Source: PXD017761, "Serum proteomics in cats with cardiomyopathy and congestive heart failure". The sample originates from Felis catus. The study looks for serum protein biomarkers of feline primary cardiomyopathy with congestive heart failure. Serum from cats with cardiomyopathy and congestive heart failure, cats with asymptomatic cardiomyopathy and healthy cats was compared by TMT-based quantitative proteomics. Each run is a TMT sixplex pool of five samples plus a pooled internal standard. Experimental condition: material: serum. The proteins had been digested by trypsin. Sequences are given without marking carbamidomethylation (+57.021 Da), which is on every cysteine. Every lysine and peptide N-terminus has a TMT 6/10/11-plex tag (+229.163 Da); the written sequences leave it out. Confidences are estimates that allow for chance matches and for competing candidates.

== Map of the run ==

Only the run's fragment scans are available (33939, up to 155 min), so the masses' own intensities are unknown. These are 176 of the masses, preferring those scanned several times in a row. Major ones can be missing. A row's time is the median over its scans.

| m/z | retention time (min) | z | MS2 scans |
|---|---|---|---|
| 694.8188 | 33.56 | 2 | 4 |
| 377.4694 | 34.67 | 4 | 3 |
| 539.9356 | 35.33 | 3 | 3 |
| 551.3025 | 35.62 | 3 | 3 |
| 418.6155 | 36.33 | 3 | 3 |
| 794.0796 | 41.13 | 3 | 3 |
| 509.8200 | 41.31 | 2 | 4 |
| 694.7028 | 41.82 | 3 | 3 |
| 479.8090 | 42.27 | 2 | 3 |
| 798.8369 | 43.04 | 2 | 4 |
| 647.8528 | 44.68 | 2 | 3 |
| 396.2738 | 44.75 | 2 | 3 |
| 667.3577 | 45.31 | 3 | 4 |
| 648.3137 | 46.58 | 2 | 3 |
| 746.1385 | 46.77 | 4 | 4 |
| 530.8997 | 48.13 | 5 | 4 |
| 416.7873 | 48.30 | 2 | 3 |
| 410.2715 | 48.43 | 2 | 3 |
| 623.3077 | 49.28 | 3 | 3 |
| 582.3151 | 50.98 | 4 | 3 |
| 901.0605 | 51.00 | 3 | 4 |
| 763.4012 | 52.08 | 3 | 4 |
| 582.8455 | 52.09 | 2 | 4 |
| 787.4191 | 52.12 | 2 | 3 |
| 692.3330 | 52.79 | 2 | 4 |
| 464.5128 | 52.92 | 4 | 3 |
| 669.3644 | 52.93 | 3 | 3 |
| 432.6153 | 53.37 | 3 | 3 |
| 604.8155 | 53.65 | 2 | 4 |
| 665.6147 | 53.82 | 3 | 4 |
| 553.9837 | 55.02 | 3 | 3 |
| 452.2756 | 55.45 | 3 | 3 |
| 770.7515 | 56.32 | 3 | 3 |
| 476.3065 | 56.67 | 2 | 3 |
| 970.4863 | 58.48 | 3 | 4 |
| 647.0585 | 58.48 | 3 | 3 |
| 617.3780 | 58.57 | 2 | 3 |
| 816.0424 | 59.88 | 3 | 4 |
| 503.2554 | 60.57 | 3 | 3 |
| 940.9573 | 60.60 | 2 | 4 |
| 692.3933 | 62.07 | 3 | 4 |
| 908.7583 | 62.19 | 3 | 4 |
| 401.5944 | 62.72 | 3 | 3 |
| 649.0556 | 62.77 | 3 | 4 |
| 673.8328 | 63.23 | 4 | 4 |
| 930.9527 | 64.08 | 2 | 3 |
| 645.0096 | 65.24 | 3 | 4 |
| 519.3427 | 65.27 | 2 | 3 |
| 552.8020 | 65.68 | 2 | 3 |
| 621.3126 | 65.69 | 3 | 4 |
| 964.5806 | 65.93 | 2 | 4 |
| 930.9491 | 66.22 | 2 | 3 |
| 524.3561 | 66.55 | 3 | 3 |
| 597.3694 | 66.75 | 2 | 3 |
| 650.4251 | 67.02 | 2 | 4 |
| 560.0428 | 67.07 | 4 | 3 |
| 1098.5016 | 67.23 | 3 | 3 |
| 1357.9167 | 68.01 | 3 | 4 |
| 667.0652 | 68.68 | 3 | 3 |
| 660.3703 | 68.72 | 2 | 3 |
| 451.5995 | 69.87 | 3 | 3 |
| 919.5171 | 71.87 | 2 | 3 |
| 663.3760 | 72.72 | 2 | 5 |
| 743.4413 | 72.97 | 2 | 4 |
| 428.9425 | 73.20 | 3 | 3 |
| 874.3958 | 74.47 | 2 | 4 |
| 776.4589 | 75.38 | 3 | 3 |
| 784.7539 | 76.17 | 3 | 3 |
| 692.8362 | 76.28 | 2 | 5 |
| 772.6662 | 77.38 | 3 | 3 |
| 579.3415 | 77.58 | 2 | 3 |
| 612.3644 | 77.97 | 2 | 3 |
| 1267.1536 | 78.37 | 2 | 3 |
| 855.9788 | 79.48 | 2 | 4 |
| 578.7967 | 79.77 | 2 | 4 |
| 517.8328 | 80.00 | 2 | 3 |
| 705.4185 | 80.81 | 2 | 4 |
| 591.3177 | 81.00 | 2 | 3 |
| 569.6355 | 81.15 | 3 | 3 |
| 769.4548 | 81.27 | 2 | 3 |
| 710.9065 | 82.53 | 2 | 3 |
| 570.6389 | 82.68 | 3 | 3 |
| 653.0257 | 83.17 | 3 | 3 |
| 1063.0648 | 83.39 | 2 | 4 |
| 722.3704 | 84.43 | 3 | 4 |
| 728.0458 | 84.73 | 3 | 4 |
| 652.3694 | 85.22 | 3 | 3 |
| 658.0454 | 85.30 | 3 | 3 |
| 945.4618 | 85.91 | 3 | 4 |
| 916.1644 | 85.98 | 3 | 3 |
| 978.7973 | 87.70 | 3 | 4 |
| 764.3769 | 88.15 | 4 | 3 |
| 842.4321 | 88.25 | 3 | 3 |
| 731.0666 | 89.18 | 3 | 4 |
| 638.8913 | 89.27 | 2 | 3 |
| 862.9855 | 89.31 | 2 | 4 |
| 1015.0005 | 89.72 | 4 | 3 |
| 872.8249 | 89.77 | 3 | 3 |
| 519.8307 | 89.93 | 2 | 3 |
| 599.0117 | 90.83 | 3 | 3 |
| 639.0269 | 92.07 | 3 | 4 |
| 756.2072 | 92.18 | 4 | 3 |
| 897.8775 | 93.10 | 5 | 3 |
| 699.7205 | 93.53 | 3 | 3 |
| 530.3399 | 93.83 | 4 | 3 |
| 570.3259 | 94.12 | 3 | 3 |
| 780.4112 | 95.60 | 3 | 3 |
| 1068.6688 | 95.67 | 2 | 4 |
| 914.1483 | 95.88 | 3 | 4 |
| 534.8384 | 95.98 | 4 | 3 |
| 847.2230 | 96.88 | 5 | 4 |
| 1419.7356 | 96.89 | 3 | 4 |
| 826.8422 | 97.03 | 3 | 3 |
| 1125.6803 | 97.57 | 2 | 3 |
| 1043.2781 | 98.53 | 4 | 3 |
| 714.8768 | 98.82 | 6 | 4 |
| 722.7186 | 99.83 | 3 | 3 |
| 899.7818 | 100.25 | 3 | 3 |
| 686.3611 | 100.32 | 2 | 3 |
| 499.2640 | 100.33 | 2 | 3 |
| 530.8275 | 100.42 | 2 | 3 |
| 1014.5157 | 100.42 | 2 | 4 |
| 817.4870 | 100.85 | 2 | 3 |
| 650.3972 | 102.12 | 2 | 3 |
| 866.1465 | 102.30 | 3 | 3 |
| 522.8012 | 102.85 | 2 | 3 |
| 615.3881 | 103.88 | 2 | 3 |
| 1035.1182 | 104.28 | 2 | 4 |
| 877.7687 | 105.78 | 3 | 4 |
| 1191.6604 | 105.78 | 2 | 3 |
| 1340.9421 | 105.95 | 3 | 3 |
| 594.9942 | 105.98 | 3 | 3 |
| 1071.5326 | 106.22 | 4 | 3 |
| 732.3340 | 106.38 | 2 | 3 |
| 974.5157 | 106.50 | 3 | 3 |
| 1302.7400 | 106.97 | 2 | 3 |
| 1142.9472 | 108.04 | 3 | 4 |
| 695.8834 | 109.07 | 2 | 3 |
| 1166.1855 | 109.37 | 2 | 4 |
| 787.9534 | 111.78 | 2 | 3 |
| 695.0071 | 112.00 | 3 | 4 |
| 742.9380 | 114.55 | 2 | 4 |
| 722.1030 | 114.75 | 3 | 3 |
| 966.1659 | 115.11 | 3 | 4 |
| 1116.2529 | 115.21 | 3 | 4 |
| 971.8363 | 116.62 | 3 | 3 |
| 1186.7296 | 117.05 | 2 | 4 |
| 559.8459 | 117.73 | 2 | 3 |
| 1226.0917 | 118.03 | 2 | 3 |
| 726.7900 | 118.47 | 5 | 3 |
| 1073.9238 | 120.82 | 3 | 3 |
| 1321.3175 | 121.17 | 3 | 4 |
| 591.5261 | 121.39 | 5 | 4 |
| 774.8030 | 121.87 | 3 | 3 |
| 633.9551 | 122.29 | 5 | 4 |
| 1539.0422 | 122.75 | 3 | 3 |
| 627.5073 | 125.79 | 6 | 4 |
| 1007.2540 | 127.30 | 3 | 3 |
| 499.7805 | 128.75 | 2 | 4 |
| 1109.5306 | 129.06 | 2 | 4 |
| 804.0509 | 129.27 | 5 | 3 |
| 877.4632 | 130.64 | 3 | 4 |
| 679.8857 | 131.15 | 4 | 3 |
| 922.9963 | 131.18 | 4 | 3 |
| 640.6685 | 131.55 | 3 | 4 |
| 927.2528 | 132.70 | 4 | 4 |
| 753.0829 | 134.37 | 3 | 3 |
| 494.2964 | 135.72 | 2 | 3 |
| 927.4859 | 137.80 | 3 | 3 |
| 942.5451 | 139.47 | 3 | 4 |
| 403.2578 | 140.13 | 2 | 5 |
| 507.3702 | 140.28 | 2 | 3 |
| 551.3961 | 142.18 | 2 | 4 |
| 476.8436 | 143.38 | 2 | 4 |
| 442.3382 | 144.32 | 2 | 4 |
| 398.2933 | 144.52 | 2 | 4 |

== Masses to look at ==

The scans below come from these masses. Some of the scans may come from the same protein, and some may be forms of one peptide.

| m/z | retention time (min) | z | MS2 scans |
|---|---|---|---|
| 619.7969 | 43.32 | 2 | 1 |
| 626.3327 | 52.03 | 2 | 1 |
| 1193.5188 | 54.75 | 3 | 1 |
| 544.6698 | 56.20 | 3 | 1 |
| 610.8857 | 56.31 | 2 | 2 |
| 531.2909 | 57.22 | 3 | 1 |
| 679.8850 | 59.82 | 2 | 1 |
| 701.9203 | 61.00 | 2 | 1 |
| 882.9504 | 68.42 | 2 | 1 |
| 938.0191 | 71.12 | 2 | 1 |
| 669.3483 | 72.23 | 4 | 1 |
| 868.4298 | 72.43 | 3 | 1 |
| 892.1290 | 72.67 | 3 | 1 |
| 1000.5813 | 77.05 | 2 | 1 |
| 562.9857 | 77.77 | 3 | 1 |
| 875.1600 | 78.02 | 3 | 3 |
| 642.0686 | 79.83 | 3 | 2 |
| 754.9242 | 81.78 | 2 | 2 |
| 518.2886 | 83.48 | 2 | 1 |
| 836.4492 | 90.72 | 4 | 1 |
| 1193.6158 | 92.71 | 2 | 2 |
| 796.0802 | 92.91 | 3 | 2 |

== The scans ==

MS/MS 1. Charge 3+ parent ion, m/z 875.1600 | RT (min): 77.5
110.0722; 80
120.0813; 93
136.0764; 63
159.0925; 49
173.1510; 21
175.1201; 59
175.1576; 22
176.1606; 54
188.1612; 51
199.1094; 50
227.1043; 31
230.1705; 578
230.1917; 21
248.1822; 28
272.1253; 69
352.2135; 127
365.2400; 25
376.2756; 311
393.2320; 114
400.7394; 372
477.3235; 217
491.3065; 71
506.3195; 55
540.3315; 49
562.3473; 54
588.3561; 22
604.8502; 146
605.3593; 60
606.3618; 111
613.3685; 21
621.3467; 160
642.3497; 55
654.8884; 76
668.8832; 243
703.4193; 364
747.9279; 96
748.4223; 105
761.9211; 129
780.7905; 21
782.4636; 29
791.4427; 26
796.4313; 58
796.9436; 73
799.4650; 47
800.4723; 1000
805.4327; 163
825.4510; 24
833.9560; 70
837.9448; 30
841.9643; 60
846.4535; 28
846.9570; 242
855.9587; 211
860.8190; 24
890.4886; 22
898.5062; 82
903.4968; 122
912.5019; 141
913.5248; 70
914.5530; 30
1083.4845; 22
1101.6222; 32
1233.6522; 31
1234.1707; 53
Peak identities:
m/z 800.4723: y5
m/z 230.1705: cleaved tag
m/z 400.7394: y5(2+)
m/z 703.4193: y4
m/z 376.2756: y1
m/z 668.8832: b7(2+)
m/z 846.9570: b10-H2O(2+)
m/z 477.3235: y2
m/z 855.9587: b10(2+)
m/z 805.4327: b9(2+)
m/z 621.3467: b3
m/z 604.8502: b6(2+)
m/z 912.5019: b11(2+)
m/z 761.9211: b8(2+)
m/z 352.2135: y4(2+)
m/z 903.4968: b11-H2O(2+)
m/z 393.2320: b1
m/z 606.3618: y3
m/z 136.0764: imm. Y
m/z 796.4313: b9-H2O(2+)
m/z 506.3195: b2
m/z 199.1094: internal PE-CO
m/z 159.0925: imm. W
m/z 540.3315: b5(2+)
m/z 227.1043: internal PE
m/z 782.4636: y5-H2O
m/z 365.2400: a1
m/z 588.3561: y3-H2O
Proposed sequence: YLDKTEQWSTLPPETK
Posterior probability: 99%
Protein: C4a anaphylatoxin (A0ABI7YU38)

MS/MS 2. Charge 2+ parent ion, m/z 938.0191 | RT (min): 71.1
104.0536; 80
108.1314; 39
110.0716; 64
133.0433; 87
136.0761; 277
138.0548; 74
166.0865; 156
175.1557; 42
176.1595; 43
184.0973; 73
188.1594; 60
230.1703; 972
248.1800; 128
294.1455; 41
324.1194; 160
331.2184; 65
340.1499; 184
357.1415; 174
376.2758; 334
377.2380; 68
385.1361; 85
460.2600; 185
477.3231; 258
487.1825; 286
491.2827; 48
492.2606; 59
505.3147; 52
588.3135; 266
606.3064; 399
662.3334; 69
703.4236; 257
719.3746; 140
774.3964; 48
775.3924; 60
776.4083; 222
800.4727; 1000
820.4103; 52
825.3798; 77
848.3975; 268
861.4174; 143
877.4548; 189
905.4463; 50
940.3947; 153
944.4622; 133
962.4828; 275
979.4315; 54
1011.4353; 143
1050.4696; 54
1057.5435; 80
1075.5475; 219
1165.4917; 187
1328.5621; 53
Against scan 1, this peptide measures about 748.43 Da lighter. Recurring here: that scan's y1, y2, y4 and y5.
Peak identities:
m/z 800.4727: y5
m/z 230.1703: cleaved tag
m/z 376.2758: y1
m/z 962.4828: b6
m/z 588.3135: b3
m/z 477.3231: y2
m/z 703.4236: y4
m/z 1075.5475: b7
m/z 460.2600: b2
m/z 861.4174: b5
m/z 944.4622: b6-H2O
m/z 1057.5435: b7-H2O
m/z 331.2184: b1
m/z 774.3964: b4
Proposed sequence: TEQWSTLPPETK
Posterior probability: 99%
Protein: C4a anaphylatoxin (A0ABI7YU38)

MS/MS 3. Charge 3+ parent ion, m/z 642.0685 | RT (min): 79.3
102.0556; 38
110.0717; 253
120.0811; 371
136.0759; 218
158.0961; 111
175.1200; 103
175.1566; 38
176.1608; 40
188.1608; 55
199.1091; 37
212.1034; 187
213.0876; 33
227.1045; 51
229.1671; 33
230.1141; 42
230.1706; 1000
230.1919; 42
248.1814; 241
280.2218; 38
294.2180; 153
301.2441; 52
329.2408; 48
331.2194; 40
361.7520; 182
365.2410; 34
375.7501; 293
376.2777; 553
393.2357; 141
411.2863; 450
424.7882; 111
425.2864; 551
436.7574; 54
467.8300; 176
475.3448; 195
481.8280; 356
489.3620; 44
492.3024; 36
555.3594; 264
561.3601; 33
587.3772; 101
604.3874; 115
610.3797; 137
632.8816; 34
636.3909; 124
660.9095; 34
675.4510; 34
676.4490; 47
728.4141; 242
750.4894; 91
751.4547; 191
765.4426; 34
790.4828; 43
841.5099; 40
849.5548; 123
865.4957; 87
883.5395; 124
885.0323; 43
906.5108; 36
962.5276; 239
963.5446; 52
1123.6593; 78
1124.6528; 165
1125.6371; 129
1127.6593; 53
Peak identities:
m/z 230.1706: cleaved tag
m/z 376.2777: y1
m/z 425.2864: b3(2+)
m/z 120.0811: imm. F
m/z 481.8280: b4(2+)
m/z 375.7501: b2(2+)
m/z 136.0759: imm. Y
m/z 475.3448: y2
m/z 751.4547: y4
m/z 294.2180: b1(2+)
m/z 636.3909: precursor-NH3(3+)
m/z 849.5548: b3
m/z 604.3874: y3
m/z 587.3772: b6(2+)
m/z 750.4894: b2
m/z 865.4957: y5
m/z 102.0556: imm. E
m/z 660.9095: b7(2+)
Proposed sequence: KYVLPNFEVK
Posterior probability: 99%
Protein: C4a anaphylatoxin (A0ABI7YU38)

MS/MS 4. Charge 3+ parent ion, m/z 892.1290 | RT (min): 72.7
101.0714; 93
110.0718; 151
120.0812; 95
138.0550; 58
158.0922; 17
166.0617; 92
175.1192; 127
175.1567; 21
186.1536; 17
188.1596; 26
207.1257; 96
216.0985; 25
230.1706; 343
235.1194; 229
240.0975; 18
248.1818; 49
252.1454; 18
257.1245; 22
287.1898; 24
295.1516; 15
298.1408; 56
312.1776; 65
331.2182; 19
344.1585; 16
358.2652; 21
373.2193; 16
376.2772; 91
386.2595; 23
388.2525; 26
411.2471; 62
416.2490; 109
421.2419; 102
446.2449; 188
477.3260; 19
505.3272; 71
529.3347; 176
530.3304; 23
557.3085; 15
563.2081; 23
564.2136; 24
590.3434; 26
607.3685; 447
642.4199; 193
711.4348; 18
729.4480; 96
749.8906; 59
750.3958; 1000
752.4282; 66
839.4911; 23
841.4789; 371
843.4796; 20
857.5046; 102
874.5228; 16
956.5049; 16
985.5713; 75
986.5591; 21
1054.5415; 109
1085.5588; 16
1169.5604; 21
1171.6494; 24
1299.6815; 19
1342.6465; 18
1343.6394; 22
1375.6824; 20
Peak identities:
m/z 607.3685: y5
m/z 841.4789: y7
m/z 230.1706: cleaved tag
m/z 235.1194: internal PH
m/z 642.4199: b3
m/z 529.3347: b2
m/z 110.0718: imm. H
m/z 175.1192: y1
m/z 416.2490: b1
m/z 857.5046: b5
m/z 421.2419: y7(2+)
m/z 207.1257: internal PH-CO
m/z 729.4480: b4
m/z 120.0812: imm. F
m/z 101.0714: imm. Q
m/z 985.5713: b6
m/z 312.1776: y2
m/z 411.2471: y3
m/z 590.3434: y5-NH3
m/z 388.2525: a1
m/z 216.0985: internal SQ
m/z 839.4911: b5-H2O
m/z 257.1245: internal QQ
m/z 1375.6824: y12
m/z 1299.6815: b9
m/z 711.4348: b4-H2O
m/z 158.0922: y1-NH3
m/z 956.5049: y8
m/z 344.1585: internal SQQ
m/z 295.1516: y2-NH3
Proposed sequence: WLLSQQQADGSFQDPHPVVHR
Posterior probability: 99%
Protein: C4a anaphylatoxin (A0ABI7YU38)

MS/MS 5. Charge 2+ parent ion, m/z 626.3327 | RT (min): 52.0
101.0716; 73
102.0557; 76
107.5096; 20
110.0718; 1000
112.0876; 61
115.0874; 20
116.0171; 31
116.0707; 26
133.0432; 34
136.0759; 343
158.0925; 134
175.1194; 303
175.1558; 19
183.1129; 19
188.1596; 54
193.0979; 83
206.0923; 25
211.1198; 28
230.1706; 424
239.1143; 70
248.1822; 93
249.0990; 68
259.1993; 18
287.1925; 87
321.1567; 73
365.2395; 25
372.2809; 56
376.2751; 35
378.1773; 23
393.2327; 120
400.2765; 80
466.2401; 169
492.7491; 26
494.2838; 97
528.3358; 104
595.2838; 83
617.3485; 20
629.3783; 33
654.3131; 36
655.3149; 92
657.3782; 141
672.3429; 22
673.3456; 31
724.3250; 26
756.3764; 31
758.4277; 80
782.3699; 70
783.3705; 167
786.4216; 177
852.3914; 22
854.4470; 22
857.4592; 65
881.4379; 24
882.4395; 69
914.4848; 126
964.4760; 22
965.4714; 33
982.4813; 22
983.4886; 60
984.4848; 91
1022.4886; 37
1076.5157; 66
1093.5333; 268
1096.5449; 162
Peak identities:
m/z 230.1706: cleaved tag
m/z 136.0759: imm. Y
m/z 175.1194: y1
m/z 786.4216: b5
m/z 466.2401: y4
m/z 657.3782: b4
m/z 158.0925: y1-NH3
m/z 914.4848: b7
m/z 528.3358: b3
m/z 287.1925: b1
m/z 595.2838: y5
m/z 400.2765: b2
m/z 758.4277: a5
m/z 102.0557: imm. E
m/z 101.0716: imm. Q
m/z 321.1567: y2-NH3
m/z 857.4592: b6
m/z 112.0876: imm. R-NH3
m/z 372.2809: a2
m/z 965.4714: y8
m/z 724.3250: y6
m/z 378.1773: y3-NH3
m/z 852.3914: y7
m/z 259.1993: a1
Proposed sequence: GLQEEAGYR
Posterior probability: 99%
Protein: C4a anaphylatoxin (A0ABI7YU38)

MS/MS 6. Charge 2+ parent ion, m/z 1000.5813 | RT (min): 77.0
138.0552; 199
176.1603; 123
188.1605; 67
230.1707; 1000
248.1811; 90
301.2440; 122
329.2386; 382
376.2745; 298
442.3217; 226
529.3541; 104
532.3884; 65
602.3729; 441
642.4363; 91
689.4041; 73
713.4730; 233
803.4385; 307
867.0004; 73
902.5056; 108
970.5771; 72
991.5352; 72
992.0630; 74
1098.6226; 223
Peak identities:
m/z 230.1707: cleaved tag
m/z 602.3729: y3
m/z 329.2386: b1
m/z 803.4385: y6
m/z 376.2745: y1
m/z 713.4730: b5
m/z 442.3217: b2
m/z 1098.6226: b8
m/z 301.2440: a1
m/z 902.5056: y7
m/z 529.3541: b3
m/z 642.4363: b4
m/z 992.0630: precursor-NH3(2+)
m/z 689.4041: y4
m/z 970.5771: b7
Proposed sequence: VLSLAQEQVGGSPEK
Posterior probability: 99%
Protein: C4a anaphylatoxin (A0ABI7YU38)

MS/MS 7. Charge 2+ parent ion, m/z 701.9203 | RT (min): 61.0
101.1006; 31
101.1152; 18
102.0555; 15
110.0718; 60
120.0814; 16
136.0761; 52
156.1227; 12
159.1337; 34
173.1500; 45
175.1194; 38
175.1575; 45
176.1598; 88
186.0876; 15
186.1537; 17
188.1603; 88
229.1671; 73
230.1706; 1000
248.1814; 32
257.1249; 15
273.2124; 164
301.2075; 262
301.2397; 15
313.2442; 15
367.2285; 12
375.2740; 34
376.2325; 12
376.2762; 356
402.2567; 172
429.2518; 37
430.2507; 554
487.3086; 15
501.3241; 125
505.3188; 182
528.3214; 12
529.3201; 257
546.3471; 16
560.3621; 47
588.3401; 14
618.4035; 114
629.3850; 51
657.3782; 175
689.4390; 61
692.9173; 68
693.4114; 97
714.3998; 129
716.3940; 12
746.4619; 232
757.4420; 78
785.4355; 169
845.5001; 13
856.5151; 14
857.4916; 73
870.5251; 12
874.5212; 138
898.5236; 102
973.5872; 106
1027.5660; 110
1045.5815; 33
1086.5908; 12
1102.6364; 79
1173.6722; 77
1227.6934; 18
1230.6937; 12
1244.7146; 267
Peak identities:
m/z 230.1706: cleaved tag
m/z 430.2507: b2
m/z 376.2762: y1
m/z 301.2075: b1
m/z 529.3201: b3
m/z 746.4619: y5
m/z 505.3188: y2
m/z 657.3782: b4
m/z 402.2567: a2
m/z 785.4355: b6
m/z 273.2124: a1
m/z 874.5212: y6
m/z 714.3998: b5
m/z 501.3241: a3
m/z 618.4035: y3
m/z 1027.5660: b8
m/z 973.5872: y7
m/z 898.5236: b7
m/z 693.4114: precursor-NH3(2+)
m/z 1102.6364: y8
m/z 757.4420: a6
m/z 857.4916: y6-NH3
m/z 692.9173: precursor-H2O(2+)
m/z 689.4390: y4
m/z 629.3850: a4
m/z 429.2518: y6-NH3(2+)
m/z 257.1249: internal QGA
m/z 102.0555: imm. E
m/z 186.0876: internal QG
m/z 487.3086: y2-H2O
m/z 856.5151: y6-H2O
m/z 870.5251: a7
Proposed sequence: AEVQGALEK
Posterior probability: 99%
Protein: C4a anaphylatoxin (A0ABI7YU38)

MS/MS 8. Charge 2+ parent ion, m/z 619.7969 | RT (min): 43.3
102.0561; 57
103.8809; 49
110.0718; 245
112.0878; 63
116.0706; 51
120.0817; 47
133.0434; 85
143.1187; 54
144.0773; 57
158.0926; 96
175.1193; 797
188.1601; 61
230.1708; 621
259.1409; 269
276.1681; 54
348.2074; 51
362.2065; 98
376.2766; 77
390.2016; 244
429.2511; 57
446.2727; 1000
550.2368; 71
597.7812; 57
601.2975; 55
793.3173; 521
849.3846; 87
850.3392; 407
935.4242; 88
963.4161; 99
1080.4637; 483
Peak identities:
m/z 446.2727: y4
m/z 175.1193: y1
m/z 230.1708: cleaved tag
m/z 793.3173: b4
m/z 850.3392: b5
m/z 259.1409: y2-NH3
m/z 390.2016: b1
m/z 963.4161: b6
m/z 362.2065: a1
m/z 158.0926: y1-NH3
m/z 935.4242: a6
m/z 849.3846: y7
m/z 133.0434: imm. C(cam)
m/z 550.2368: b2
m/z 112.0878: imm. R-NH3
m/z 276.1681: y2
Proposed sequence: CCQDGLTR
Posterior probability: 99%
Protein: C4a anaphylatoxin (A0ABI7YU38)

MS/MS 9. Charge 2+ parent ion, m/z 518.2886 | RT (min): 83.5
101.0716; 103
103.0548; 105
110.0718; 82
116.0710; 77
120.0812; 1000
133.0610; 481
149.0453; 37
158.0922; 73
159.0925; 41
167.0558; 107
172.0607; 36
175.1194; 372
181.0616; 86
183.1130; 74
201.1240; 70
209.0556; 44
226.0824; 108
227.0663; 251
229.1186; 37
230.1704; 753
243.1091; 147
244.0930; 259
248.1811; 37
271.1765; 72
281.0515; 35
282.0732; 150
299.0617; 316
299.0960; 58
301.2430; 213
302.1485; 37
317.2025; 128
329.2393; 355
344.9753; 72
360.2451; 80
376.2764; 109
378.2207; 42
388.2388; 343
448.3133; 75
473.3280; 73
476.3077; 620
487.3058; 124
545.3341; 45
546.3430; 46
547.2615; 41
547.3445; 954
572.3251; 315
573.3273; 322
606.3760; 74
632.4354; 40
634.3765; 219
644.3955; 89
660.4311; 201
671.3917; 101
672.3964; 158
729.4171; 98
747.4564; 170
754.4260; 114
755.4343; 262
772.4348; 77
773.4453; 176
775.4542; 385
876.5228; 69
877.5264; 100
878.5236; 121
Peak identities:
m/z 120.0812: imm. F
m/z 547.3445: b3
m/z 230.1704: cleaved tag
m/z 476.3077: b2
m/z 133.0610: y1
m/z 775.4542: b5
m/z 329.2393: b1
m/z 244.0930: y2-NH3
m/z 301.2430: a1
m/z 660.4311: b4
m/z 747.4564: a5
m/z 243.1091: y2-H2O
m/z 101.0716: imm. Q
m/z 448.3133: a2
m/z 632.4354: a4
Proposed sequence: VFALDQN
Posterior probability: 98%
Protein: C4a anaphylatoxin (A0ABI7YU38)

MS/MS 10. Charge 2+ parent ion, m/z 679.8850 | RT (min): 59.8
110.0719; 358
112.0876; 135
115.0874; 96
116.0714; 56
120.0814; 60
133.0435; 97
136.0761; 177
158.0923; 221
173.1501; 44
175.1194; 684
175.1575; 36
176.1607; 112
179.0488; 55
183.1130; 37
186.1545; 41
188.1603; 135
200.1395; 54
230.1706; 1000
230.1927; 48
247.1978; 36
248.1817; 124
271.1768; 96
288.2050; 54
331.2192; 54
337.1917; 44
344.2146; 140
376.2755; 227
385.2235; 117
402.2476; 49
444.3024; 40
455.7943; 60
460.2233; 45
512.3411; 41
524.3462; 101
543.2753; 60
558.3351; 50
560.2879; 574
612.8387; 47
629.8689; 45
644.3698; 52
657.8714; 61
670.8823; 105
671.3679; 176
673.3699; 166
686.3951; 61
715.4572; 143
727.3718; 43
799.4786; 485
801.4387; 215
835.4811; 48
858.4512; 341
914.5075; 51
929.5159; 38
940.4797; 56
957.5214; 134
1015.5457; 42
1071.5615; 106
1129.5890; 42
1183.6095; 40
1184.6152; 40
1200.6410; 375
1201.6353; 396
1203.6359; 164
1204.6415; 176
Peak identities:
m/z 230.1706: cleaved tag
m/z 175.1194: y1
m/z 560.2879: b3
m/z 799.4786: y7
m/z 858.4512: b6
m/z 158.0923: y1-NH3
m/z 801.4387: b5
m/z 671.3679: precursor-NH3(2+)
m/z 673.3699: b4
m/z 344.2146: b1
m/z 112.0876: imm. R-NH3
m/z 957.5214: b7
m/z 385.2235: y3-NH3
m/z 1071.5615: b8
m/z 670.8823: precursor-H2O(2+)
m/z 271.1768: y2-NH3
m/z 686.3951: y6
m/z 288.2050: y2
m/z 914.5075: y8
m/z 558.3351: y5
m/z 402.2476: y3
m/z 1015.5457: y9
Proposed sequence: NTDIQGVNLR
Posterior probability: 99%
Protein: C4a anaphylatoxin (A0ABI7YU38)

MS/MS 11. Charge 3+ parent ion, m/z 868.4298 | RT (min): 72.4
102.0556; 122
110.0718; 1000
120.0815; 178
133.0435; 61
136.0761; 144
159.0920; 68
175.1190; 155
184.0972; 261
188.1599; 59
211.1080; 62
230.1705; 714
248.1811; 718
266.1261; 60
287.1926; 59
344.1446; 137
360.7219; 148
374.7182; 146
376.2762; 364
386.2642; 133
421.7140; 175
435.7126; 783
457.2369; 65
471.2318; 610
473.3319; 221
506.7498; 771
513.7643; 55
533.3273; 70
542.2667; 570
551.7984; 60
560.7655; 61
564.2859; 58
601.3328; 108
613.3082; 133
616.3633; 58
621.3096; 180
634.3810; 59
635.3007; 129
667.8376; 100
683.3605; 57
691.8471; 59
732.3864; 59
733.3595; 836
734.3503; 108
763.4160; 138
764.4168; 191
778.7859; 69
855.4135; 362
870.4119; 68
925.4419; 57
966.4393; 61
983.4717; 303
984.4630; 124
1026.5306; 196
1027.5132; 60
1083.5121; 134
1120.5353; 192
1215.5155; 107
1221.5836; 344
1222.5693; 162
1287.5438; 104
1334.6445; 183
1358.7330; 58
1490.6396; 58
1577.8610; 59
Peak identities:
m/z 110.0718: imm. H
m/z 733.3595: b5
m/z 435.7126: b6(2+)
m/z 506.7498: b8(2+)
m/z 230.1705: cleaved tag
m/z 471.2318: b7(2+)
m/z 542.2667: b9(2+)
m/z 855.4135: y8
m/z 1221.5836: y11
m/z 983.4717: y9
m/z 1120.5353: y10
m/z 1334.6445: y12
m/z 120.0815: imm. F
m/z 175.1190: y1
m/z 1083.5121: b9
m/z 635.3007: b10(2+)
m/z 984.4630: y18-H2O(2+)
m/z 102.0556: imm. E
m/z 667.8376: y12(2+)
m/z 159.0920: imm. W
m/z 870.4119: b6
m/z 560.7655: y10(2+)
m/z 966.4393: y9-NH3
m/z 266.1261: internal HQ
m/z 691.8471: b11(2+)
m/z 564.2859: y5
Proposed sequence: SETADHAAAWLTHQGSFQGGFR
Posterior probability: 99%
Protein: C4a anaphylatoxin (A0ABI7YU38)

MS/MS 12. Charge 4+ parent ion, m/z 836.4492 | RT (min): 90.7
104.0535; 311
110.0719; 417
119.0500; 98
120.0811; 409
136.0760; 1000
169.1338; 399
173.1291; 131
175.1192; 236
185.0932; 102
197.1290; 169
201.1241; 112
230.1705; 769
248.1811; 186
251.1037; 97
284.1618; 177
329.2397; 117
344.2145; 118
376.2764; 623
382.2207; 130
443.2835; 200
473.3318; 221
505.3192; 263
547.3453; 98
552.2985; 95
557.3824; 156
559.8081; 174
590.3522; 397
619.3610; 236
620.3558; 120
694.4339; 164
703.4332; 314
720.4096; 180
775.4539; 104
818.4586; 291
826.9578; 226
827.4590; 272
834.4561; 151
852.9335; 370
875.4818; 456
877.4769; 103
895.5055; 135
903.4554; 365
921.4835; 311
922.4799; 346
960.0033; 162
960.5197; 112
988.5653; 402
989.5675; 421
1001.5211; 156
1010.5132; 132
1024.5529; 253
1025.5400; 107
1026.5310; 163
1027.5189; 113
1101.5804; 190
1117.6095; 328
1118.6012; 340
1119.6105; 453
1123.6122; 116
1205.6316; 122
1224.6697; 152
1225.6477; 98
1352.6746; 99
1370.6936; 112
Compared with scan 9, the neutral mass is about 2307.21 Da heavier. Shared peaks include that scan's b1, b3 and b5.
Peak identities:
m/z 230.1705: cleaved tag
m/z 110.0719: imm. H
m/z 120.0811: imm. F
m/z 852.9335: b13(2+)
m/z 903.4554: b14(2+)
m/z 104.0535: imm. M
m/z 1024.5529: y9
m/z 175.1192: y1
m/z 1101.5804: b18-H2O(2+)
m/z 694.4339: y6
m/z 960.0033: b15(2+)
m/z 557.3824: y5
m/z 1001.5211: b16-H2O(2+)
m/z 1224.6697: y11
m/z 895.5055: y8
m/z 1010.5132: b16(2+)
m/z 329.2397: b1
m/z 1123.6122: y10
m/z 775.4539: b5
m/z 877.4769: y16(2+)
m/z 547.3453: b3
Proposed sequence: VFALDQNMRPSTDTLTVTVENSHGLLVR
Posterior probability: 99%
Protein: C4a anaphylatoxin (A0ABI7YU38)

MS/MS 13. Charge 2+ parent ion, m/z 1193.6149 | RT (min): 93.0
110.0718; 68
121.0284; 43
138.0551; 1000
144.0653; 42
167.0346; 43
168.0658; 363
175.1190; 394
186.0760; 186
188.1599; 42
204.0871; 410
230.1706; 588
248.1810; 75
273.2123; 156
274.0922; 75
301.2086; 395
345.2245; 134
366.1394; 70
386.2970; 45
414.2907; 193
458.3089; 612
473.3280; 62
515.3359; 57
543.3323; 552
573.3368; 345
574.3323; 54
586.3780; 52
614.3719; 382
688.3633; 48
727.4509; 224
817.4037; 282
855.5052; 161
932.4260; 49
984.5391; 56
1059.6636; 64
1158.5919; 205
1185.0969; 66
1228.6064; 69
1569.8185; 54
Peak identities:
m/z 458.3089: y4
m/z 230.1706: cleaved tag
m/z 543.3323: b3
m/z 301.2086: b1
m/z 175.1190: y1
m/z 614.3719: b4
m/z 573.3368: y5
m/z 817.4037: y7
m/z 727.4509: b5
m/z 1158.5919: y10
m/z 414.2907: b2
m/z 855.5052: b6
m/z 273.2123: a1
m/z 345.2245: y3
m/z 1228.6064: b9
m/z 1185.0969: precursor-NH3(2+)
m/z 515.3359: a3
m/z 984.5391: b7
m/z 1569.8185: b12
m/z 586.3780: a4
m/z 932.4260: y8
m/z 688.3633: y6
m/z 386.2970: a2
Proposed sequence: ALEALQEEDLIDEDDIAVR
Posterior probability: 99%
Protein: C4a anaphylatoxin (A0ABI7YU38)

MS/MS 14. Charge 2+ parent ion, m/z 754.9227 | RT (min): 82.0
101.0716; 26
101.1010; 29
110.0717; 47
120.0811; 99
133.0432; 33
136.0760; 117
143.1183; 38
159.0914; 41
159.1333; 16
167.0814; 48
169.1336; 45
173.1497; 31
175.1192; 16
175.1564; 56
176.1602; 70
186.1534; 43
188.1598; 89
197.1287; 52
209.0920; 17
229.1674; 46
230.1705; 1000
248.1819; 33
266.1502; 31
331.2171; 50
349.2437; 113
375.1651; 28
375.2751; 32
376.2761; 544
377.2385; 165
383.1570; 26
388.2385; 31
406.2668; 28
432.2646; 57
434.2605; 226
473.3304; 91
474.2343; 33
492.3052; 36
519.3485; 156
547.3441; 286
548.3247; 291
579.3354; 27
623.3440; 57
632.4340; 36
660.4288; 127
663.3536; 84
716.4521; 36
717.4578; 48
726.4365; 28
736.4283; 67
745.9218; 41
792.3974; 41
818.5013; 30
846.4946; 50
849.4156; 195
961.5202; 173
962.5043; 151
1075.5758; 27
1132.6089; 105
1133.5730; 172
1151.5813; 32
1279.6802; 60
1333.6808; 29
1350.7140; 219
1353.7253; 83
Peak identities:
m/z 230.1705: cleaved tag
m/z 376.2761: y1
m/z 548.3247: y3
m/z 547.3441: b3
m/z 434.2605: b2
m/z 849.4156: y6
m/z 961.5202: b7
m/z 1133.5730: b9
m/z 377.2385: b1
m/z 519.3485: a3
m/z 962.5043: y7
m/z 660.4288: b4
m/z 349.2437: a1
m/z 1132.6089: y9
m/z 120.0811: imm. F
m/z 663.3536: y4
m/z 846.4946: b6
m/z 717.4578: b5
m/z 745.9218: precursor-H2O(2+)
m/z 792.3974: y5
m/z 632.4340: a4
m/z 818.5013: a6
m/z 406.2668: a2
m/z 1075.5758: y8
Proposed sequence: FGLLGEDGDK
Posterior probability: 99%
Protein: C4a anaphylatoxin (A0ABI7YU38)

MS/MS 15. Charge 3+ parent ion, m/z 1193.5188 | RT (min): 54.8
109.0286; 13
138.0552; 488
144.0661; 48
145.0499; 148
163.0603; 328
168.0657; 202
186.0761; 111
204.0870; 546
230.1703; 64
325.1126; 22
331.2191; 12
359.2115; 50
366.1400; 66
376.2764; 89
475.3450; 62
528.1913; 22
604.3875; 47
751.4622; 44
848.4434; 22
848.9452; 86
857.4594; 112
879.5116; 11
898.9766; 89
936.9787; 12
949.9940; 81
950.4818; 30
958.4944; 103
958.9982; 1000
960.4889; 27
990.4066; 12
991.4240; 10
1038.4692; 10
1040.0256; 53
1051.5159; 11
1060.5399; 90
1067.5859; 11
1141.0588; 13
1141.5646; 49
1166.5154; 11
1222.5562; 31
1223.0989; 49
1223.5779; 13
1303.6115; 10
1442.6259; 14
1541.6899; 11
Peak identities:
m/z 958.9982: Y1(2+)
m/z 204.0870: HexNAc oxonium
m/z 138.0552: HexNAc fragment oxonium
m/z 168.0657: HexNAc-2H2O oxonium
m/z 857.4594: Y0(2+)
m/z 186.0761: HexNAc-H2O oxonium
m/z 1060.5399: Y2(2+)
m/z 376.2764: y1
m/z 366.1400: HexHexNAc oxonium
m/z 230.1703: cleaved tag
m/z 475.3450: y2
m/z 359.2115: b1
m/z 1141.5646: Y3(2+)
m/z 144.0661: HexNAc fragment oxonium
m/z 604.3875: y3
m/z 751.4622: y4
m/z 1222.5562: b9-NH3
m/z 528.1913: Hex2HexNAc oxonium
m/z 331.2191: a1
m/z 879.5116: y5
m/z 1067.5859: y7
m/z 1303.6115: Y5(2+)
Proposed sequence: ESN(+1864.63)SSTQFEVK
Posterior probability: 90%
Protein: C4a anaphylatoxin (A0ABI7YU38)

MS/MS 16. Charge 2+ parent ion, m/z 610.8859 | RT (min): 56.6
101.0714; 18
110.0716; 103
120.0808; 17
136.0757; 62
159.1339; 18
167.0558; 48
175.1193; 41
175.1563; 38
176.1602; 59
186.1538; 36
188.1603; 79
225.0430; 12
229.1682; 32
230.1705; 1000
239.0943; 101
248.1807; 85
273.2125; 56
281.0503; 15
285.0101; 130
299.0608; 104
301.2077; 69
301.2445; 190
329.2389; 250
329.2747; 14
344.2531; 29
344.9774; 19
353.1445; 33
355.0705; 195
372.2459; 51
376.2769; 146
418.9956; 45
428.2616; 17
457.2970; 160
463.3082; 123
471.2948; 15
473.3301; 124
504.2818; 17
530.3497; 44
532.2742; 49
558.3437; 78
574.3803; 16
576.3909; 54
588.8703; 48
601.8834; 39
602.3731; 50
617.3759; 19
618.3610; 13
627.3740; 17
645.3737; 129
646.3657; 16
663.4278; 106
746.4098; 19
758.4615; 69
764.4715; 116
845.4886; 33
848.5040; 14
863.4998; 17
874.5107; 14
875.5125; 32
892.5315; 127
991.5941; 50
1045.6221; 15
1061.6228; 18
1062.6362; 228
Peak identities:
m/z 230.1705: cleaved tag
m/z 329.2389: b1
m/z 301.2445: a1
m/z 457.2970: b2
m/z 376.2769: y1
m/z 645.3737: b4
m/z 892.5315: y6
m/z 463.3082: y2
m/z 764.4715: y5
m/z 663.4278: y4
m/z 558.3437: b3
m/z 758.4615: b5
m/z 576.3909: y3
m/z 602.3731: precursor-NH3(2+)
m/z 530.3497: a3
m/z 601.8834: precursor-H2O(2+)
m/z 845.4886: b6
m/z 875.5125: y6-NH3
m/z 101.0714: imm. Q
m/z 627.3740: b4-H2O
m/z 874.5107: y6-H2O
Proposed sequence: VQTSISK
Posterior probability: 99%
Protein: C4a anaphylatoxin (A0ABI7YU38)

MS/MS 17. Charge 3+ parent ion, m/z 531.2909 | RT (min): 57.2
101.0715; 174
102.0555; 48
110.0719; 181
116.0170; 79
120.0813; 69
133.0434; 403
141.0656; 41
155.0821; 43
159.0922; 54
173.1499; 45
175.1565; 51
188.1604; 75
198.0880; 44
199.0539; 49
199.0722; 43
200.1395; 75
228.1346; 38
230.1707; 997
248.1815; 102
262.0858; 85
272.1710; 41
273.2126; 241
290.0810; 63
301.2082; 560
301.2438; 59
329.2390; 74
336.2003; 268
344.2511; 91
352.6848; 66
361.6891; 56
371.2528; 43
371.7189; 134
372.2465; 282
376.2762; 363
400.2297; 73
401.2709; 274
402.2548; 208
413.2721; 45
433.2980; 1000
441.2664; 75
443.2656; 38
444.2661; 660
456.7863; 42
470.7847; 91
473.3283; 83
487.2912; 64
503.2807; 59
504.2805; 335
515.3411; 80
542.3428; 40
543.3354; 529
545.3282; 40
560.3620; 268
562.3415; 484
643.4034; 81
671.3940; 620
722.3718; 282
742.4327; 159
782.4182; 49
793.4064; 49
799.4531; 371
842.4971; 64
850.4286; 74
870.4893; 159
Peak identities:
m/z 433.2980: y2
m/z 230.1707: cleaved tag
m/z 444.2661: b2
m/z 671.3940: b4
m/z 543.3354: b3
m/z 562.3415: y3
m/z 133.0434: imm. C(cam)
m/z 799.4531: b6
m/z 376.2762: y1
m/z 722.3718: y4
m/z 101.0715: imm. Q
m/z 742.4327: b5
m/z 870.4893: b7
m/z 262.0858: internal CE-CO
m/z 643.4034: a4
m/z 515.3411: a3
m/z 200.1395: internal VQ-CO
m/z 329.2390: b1
m/z 850.4286: y6
m/z 352.6848: y4-H2O(2+)
m/z 842.4971: a7
m/z 290.0810: internal CE
m/z 301.2438: a1
m/z 361.6891: y4(2+)
m/z 793.4064: y5
m/z 782.4182: b6-NH3
m/z 102.0555: imm. E
m/z 228.1346: internal VQ
Proposed sequence: VDVQAGACEGK
Posterior probability: 99%
Protein: C4a anaphylatoxin (A0ABI7YU38)

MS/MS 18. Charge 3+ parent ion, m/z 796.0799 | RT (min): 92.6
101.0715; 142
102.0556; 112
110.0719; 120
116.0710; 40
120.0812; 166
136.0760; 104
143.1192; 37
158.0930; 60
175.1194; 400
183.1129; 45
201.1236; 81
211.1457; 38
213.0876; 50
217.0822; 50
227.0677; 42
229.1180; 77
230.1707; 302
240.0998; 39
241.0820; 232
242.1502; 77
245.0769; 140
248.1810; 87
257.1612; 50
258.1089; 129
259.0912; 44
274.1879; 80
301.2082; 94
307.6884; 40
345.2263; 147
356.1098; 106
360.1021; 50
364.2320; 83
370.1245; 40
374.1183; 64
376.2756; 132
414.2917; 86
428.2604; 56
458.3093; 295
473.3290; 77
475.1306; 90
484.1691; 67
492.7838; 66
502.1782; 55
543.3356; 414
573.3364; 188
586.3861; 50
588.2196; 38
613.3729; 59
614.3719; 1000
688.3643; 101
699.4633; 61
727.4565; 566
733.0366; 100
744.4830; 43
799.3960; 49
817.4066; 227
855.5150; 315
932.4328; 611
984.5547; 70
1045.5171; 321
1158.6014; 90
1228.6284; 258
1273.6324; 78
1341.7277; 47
Same neutral mass as scan 13, in a different charge state and at about the same time. Shared peaks include that scan's y1, y3, y4, y5, y6, y7, y8 and y10.
Peak identities:
m/z 614.3719: b4
m/z 932.4328: y8
m/z 727.4565: b5
m/z 543.3356: b3
m/z 175.1194: y1
m/z 1045.5171: y9
m/z 855.5150: b6
m/z 230.1707: cleaved tag
m/z 458.3093: y4
m/z 1228.6284: b9
m/z 241.0820: internal EE-H2O
m/z 817.4066: y7
m/z 573.3364: y5
m/z 345.2263: y3
m/z 101.0715: imm. Q
m/z 245.0769: internal ED
m/z 258.1089: internal QE
m/z 102.0556: imm. E
m/z 356.1098: internal EED-H2O
m/z 688.3643: y6
m/z 301.2082: b1
m/z 475.1306: internal DEDD
m/z 1158.6014: y10
m/z 414.2917: b2
m/z 201.1236: internal DL-CO
m/z 274.1879: y2
m/z 1273.6324: y11
m/z 229.1180: internal DL
m/z 242.1502: internal LQ
m/z 984.5547: b7
m/z 374.1183: internal EED
m/z 699.4633: a5
m/z 158.0930: y1-NH3
m/z 502.1782: internal QEED
m/z 257.1612: y2-NH3
m/z 217.0822: internal ED-CO
m/z 360.1021: internal DED
m/z 799.3960: y7-H2O
m/z 259.0912: internal EE
m/z 227.0677: internal ED-H2O
m/z 240.0998: internal QE-H2O
Proposed sequence: ALEALQEEDLIDEDDIAVR
Posterior probability: 99%
Protein: C4a anaphylatoxin (A0ABI7YU38)

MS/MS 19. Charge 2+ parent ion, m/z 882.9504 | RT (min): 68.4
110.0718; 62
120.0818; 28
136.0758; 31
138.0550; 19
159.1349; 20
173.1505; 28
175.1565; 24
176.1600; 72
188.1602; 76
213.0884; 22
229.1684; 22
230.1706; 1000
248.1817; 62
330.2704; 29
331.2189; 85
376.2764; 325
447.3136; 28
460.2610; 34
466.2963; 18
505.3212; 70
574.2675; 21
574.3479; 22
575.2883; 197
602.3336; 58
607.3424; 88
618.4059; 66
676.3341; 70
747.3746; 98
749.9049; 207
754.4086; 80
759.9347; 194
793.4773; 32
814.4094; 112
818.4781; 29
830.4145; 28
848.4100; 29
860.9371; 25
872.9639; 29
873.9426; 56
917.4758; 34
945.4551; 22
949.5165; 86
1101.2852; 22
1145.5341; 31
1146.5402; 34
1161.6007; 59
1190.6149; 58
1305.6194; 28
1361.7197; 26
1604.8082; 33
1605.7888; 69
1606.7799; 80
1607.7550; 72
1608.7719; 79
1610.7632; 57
Peak identities:
m/z 230.1706: cleaved tag
m/z 376.2764: y1
m/z 575.2883: b3
m/z 747.3746: b5
m/z 607.3424: y3
m/z 331.2189: b1
m/z 754.4086: y4
m/z 676.3341: b4
m/z 1190.6149: y8
m/z 873.9426: precursor-H2O(2+)
m/z 460.2610: b2
m/z 917.4758: y5
m/z 136.0758: imm. Y
m/z 848.4100: b6
m/z 447.3136: y2
m/z 120.0818: imm. F
m/z 830.4145: b6-H2O
m/z 1305.6194: y9
Proposed sequence: TEDTATYFCAK
Posterior probability: 99%
Protein: IgH variable region (A0A291NGT9)

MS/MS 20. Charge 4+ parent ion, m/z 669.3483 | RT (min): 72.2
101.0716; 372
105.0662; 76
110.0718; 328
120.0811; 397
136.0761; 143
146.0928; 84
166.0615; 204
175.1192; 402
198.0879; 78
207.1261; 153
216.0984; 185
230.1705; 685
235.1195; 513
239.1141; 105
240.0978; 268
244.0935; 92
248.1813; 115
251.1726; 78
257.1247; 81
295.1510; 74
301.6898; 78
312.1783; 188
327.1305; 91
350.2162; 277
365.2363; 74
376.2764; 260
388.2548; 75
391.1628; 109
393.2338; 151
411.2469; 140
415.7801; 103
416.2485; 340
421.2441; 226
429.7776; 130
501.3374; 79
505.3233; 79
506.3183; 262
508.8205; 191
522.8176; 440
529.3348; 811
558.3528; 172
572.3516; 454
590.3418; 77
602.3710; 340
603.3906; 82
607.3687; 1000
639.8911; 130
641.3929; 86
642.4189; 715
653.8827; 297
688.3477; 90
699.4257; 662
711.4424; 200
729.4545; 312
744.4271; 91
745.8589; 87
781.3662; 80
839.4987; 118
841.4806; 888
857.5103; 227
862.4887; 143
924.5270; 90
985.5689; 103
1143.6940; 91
The same neutral mass as scan 4, at another charge and at about the same time. Shared peaks include scan 4's b5, b6, y1, y2, y3, y5, y7 and y7(2+).
Peak identities:
m/z 607.3687: y5
m/z 841.4806: y7
m/z 529.3348: b2
m/z 642.4189: b3
m/z 230.1705: cleaved tag
m/z 235.1195: internal PH
m/z 175.1192: y1
m/z 120.0811: imm. F
m/z 101.0716: imm. Q
m/z 416.2485: b1
m/z 110.0718: imm. H
m/z 729.4545: b4
m/z 857.5103: b5
m/z 421.2441: y7(2+)
m/z 711.4424: b4-H2O
m/z 312.1783: y2
m/z 216.0984: internal SQ
m/z 207.1261: internal PH-CO
m/z 393.2338: y3-H2O
m/z 411.2469: y3
m/z 839.4987: b5-H2O
m/z 391.1628: internal FQD
m/z 985.5689: b6
m/z 244.0935: internal QD
m/z 744.4271: y6
m/z 688.3477: y12(2+)
m/z 745.8589: y13(2+)
m/z 257.1247: internal QQ
m/z 501.3374: a2
m/z 198.0879: internal SQ-H2O
m/z 590.3418: y5-NH3
m/z 388.2548: a1
m/z 295.1510: y2-NH3
Proposed sequence: WLLSQQQADGSFQDPHPVVHR
Posterior probability: 99%
Protein: C4a anaphylatoxin (A0ABI7YU38)

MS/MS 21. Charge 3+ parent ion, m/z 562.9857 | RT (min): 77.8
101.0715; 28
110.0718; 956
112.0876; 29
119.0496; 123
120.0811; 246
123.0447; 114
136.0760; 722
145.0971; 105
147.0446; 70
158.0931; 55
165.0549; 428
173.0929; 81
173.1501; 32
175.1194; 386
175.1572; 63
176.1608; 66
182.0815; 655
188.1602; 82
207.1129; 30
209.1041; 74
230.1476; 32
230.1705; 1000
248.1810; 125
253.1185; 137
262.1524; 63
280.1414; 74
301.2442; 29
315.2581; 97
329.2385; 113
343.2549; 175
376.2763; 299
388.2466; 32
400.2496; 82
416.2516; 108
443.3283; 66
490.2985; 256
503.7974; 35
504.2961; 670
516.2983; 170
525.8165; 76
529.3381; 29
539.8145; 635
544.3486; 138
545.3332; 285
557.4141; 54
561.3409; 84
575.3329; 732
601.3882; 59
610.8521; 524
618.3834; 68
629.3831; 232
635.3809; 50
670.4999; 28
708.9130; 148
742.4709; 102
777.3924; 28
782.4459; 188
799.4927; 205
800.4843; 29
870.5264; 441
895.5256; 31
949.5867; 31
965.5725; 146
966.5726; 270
Peak identities:
m/z 230.1705: cleaved tag
m/z 110.0718: imm. H
m/z 575.3329: b11(2+)
m/z 136.0760: imm. Y
m/z 504.2961: b9(2+)
m/z 182.0815: y1
m/z 539.8145: b10(2+)
m/z 610.8521: b12(2+)
m/z 870.5264: b8
m/z 629.3831: b5
m/z 799.4927: b7
m/z 516.2983: b4
m/z 708.9130: b14-H2O(2+)
m/z 253.1185: y2
m/z 145.0971: internal TA-CO
m/z 742.4709: b6
m/z 173.0929: internal TA
m/z 209.1041: internal AH
m/z 280.1414: internal AHA
m/z 601.3882: a5
Proposed sequence: ASAGILGAHAAAITAY
Posterior probability: 99%
Protein: C4a anaphylatoxin (A0ABI7YU38)

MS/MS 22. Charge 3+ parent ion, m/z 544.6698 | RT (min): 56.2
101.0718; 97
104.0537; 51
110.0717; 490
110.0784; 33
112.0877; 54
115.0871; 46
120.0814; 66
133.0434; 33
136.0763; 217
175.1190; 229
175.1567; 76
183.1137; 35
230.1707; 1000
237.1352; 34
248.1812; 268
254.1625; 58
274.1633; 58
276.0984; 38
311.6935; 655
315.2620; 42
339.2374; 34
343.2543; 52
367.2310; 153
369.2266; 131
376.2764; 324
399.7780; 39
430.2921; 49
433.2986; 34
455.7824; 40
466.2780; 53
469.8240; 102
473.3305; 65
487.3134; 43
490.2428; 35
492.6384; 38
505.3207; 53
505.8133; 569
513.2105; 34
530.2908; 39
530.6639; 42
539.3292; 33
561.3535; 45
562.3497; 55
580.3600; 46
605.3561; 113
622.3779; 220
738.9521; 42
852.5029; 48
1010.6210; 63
Peak identities:
m/z 230.1707: cleaved tag
m/z 311.6935: y5(2+)
m/z 505.8133: b7(2+)
m/z 175.1190: y1
m/z 622.3779: y5
m/z 369.2266: y3
m/z 605.3561: y5-NH3
m/z 1010.6210: b7
m/z 254.1625: y2-H2O
m/z 112.0877: imm. R-NH3
m/z 343.2543: b1
m/z 430.2921: b2
m/z 315.2620: a1
m/z 399.7780: b5(2+)
Proposed sequence: LSIVRPDPRPPR
Posterior probability: 99%
Protein: C4a anaphylatoxin (A0ABI7YU38)

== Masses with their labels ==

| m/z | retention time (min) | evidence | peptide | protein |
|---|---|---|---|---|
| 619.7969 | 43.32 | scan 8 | CCQDGLTR | C4a anaphylatoxin (A0ABI7YU38) |
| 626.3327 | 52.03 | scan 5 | GLQEEAGYR | C4a anaphylatoxin (A0ABI7YU38) |
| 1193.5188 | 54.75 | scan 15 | ESN(+1864.63)SSTQFEVK | C4a anaphylatoxin (A0ABI7YU38) |
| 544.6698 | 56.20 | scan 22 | LSIVRPDPRPPR | C4a anaphylatoxin (A0ABI7YU38) |
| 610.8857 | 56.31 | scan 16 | VQTSISK | C4a anaphylatoxin (A0ABI7YU38) |
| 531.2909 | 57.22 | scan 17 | VDVQAGACEGK | C4a anaphylatoxin (A0ABI7YU38) |
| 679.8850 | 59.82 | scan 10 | NTDIQGVNLR | C4a anaphylatoxin (A0ABI7YU38) |
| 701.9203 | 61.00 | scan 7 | AEVQGALEK | C4a anaphylatoxin (A0ABI7YU38) |
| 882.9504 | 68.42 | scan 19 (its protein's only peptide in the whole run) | TEDTATYFCAK | IgH variable region (A0A291NGT9) (rests on one peptide) |
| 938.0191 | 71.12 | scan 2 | TEQWSTLPPETK | C4a anaphylatoxin (A0ABI7YU38) |
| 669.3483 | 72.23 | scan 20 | WLLSQQQADGSFQDPHPVVHR | C4a anaphylatoxin (A0ABI7YU38) |
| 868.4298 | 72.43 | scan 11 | SETADHAAAWLTHQGSFQGGFR | C4a anaphylatoxin (A0ABI7YU38) |
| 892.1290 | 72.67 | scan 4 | WLLSQQQADGSFQDPHPVVHR | C4a anaphylatoxin (A0ABI7YU38) |
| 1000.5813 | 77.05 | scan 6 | VLSLAQEQVGGSPEK | C4a anaphylatoxin (A0ABI7YU38) |
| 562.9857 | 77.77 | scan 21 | ASAGILGAHAAAITAY | C4a anaphylatoxin (A0ABI7YU38) |
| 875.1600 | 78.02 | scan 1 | YLDKTEQWSTLPPETK | C4a anaphylatoxin (A0ABI7YU38) |
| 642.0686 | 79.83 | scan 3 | KYVLPNFEVK | C4a anaphylatoxin (A0ABI7YU38) |
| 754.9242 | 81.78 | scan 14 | FGLLGEDGDK | C4a anaphylatoxin (A0ABI7YU38) |
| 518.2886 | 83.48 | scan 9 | VFALDQN | C4a anaphylatoxin (A0ABI7YU38) |
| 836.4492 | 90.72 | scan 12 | VFALDQNMRPSTDTLTVTVENSHGLLVR | C4a anaphylatoxin (A0ABI7YU38) |
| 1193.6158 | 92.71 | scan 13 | ALEALQEEDLIDEDDIAVR | C4a anaphylatoxin (A0ABI7YU38) |
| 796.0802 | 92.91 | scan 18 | ALEALQEEDLIDEDDIAVR | C4a anaphylatoxin (A0ABI7YU38) |

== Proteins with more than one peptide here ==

- Scans 1, 2, 3, 4, 5, 6, 7, 8, 9, 10, 11, 12, 13, 14, 15, 16, 17, 18, 20, 21 and 22: 19 peptides of C4a anaphylatoxin (A0ABI7YU38). These scans cover residues 229-238, 265-292, 329-349, 389-398, 422-430, 576-587, 664-674, 806-813, 861-879, 1131-1146, 1189-1203, 1210-1230, 1272-1278, 1287-1302, 1383-1404 and 1709-1717 of its 1848 residues.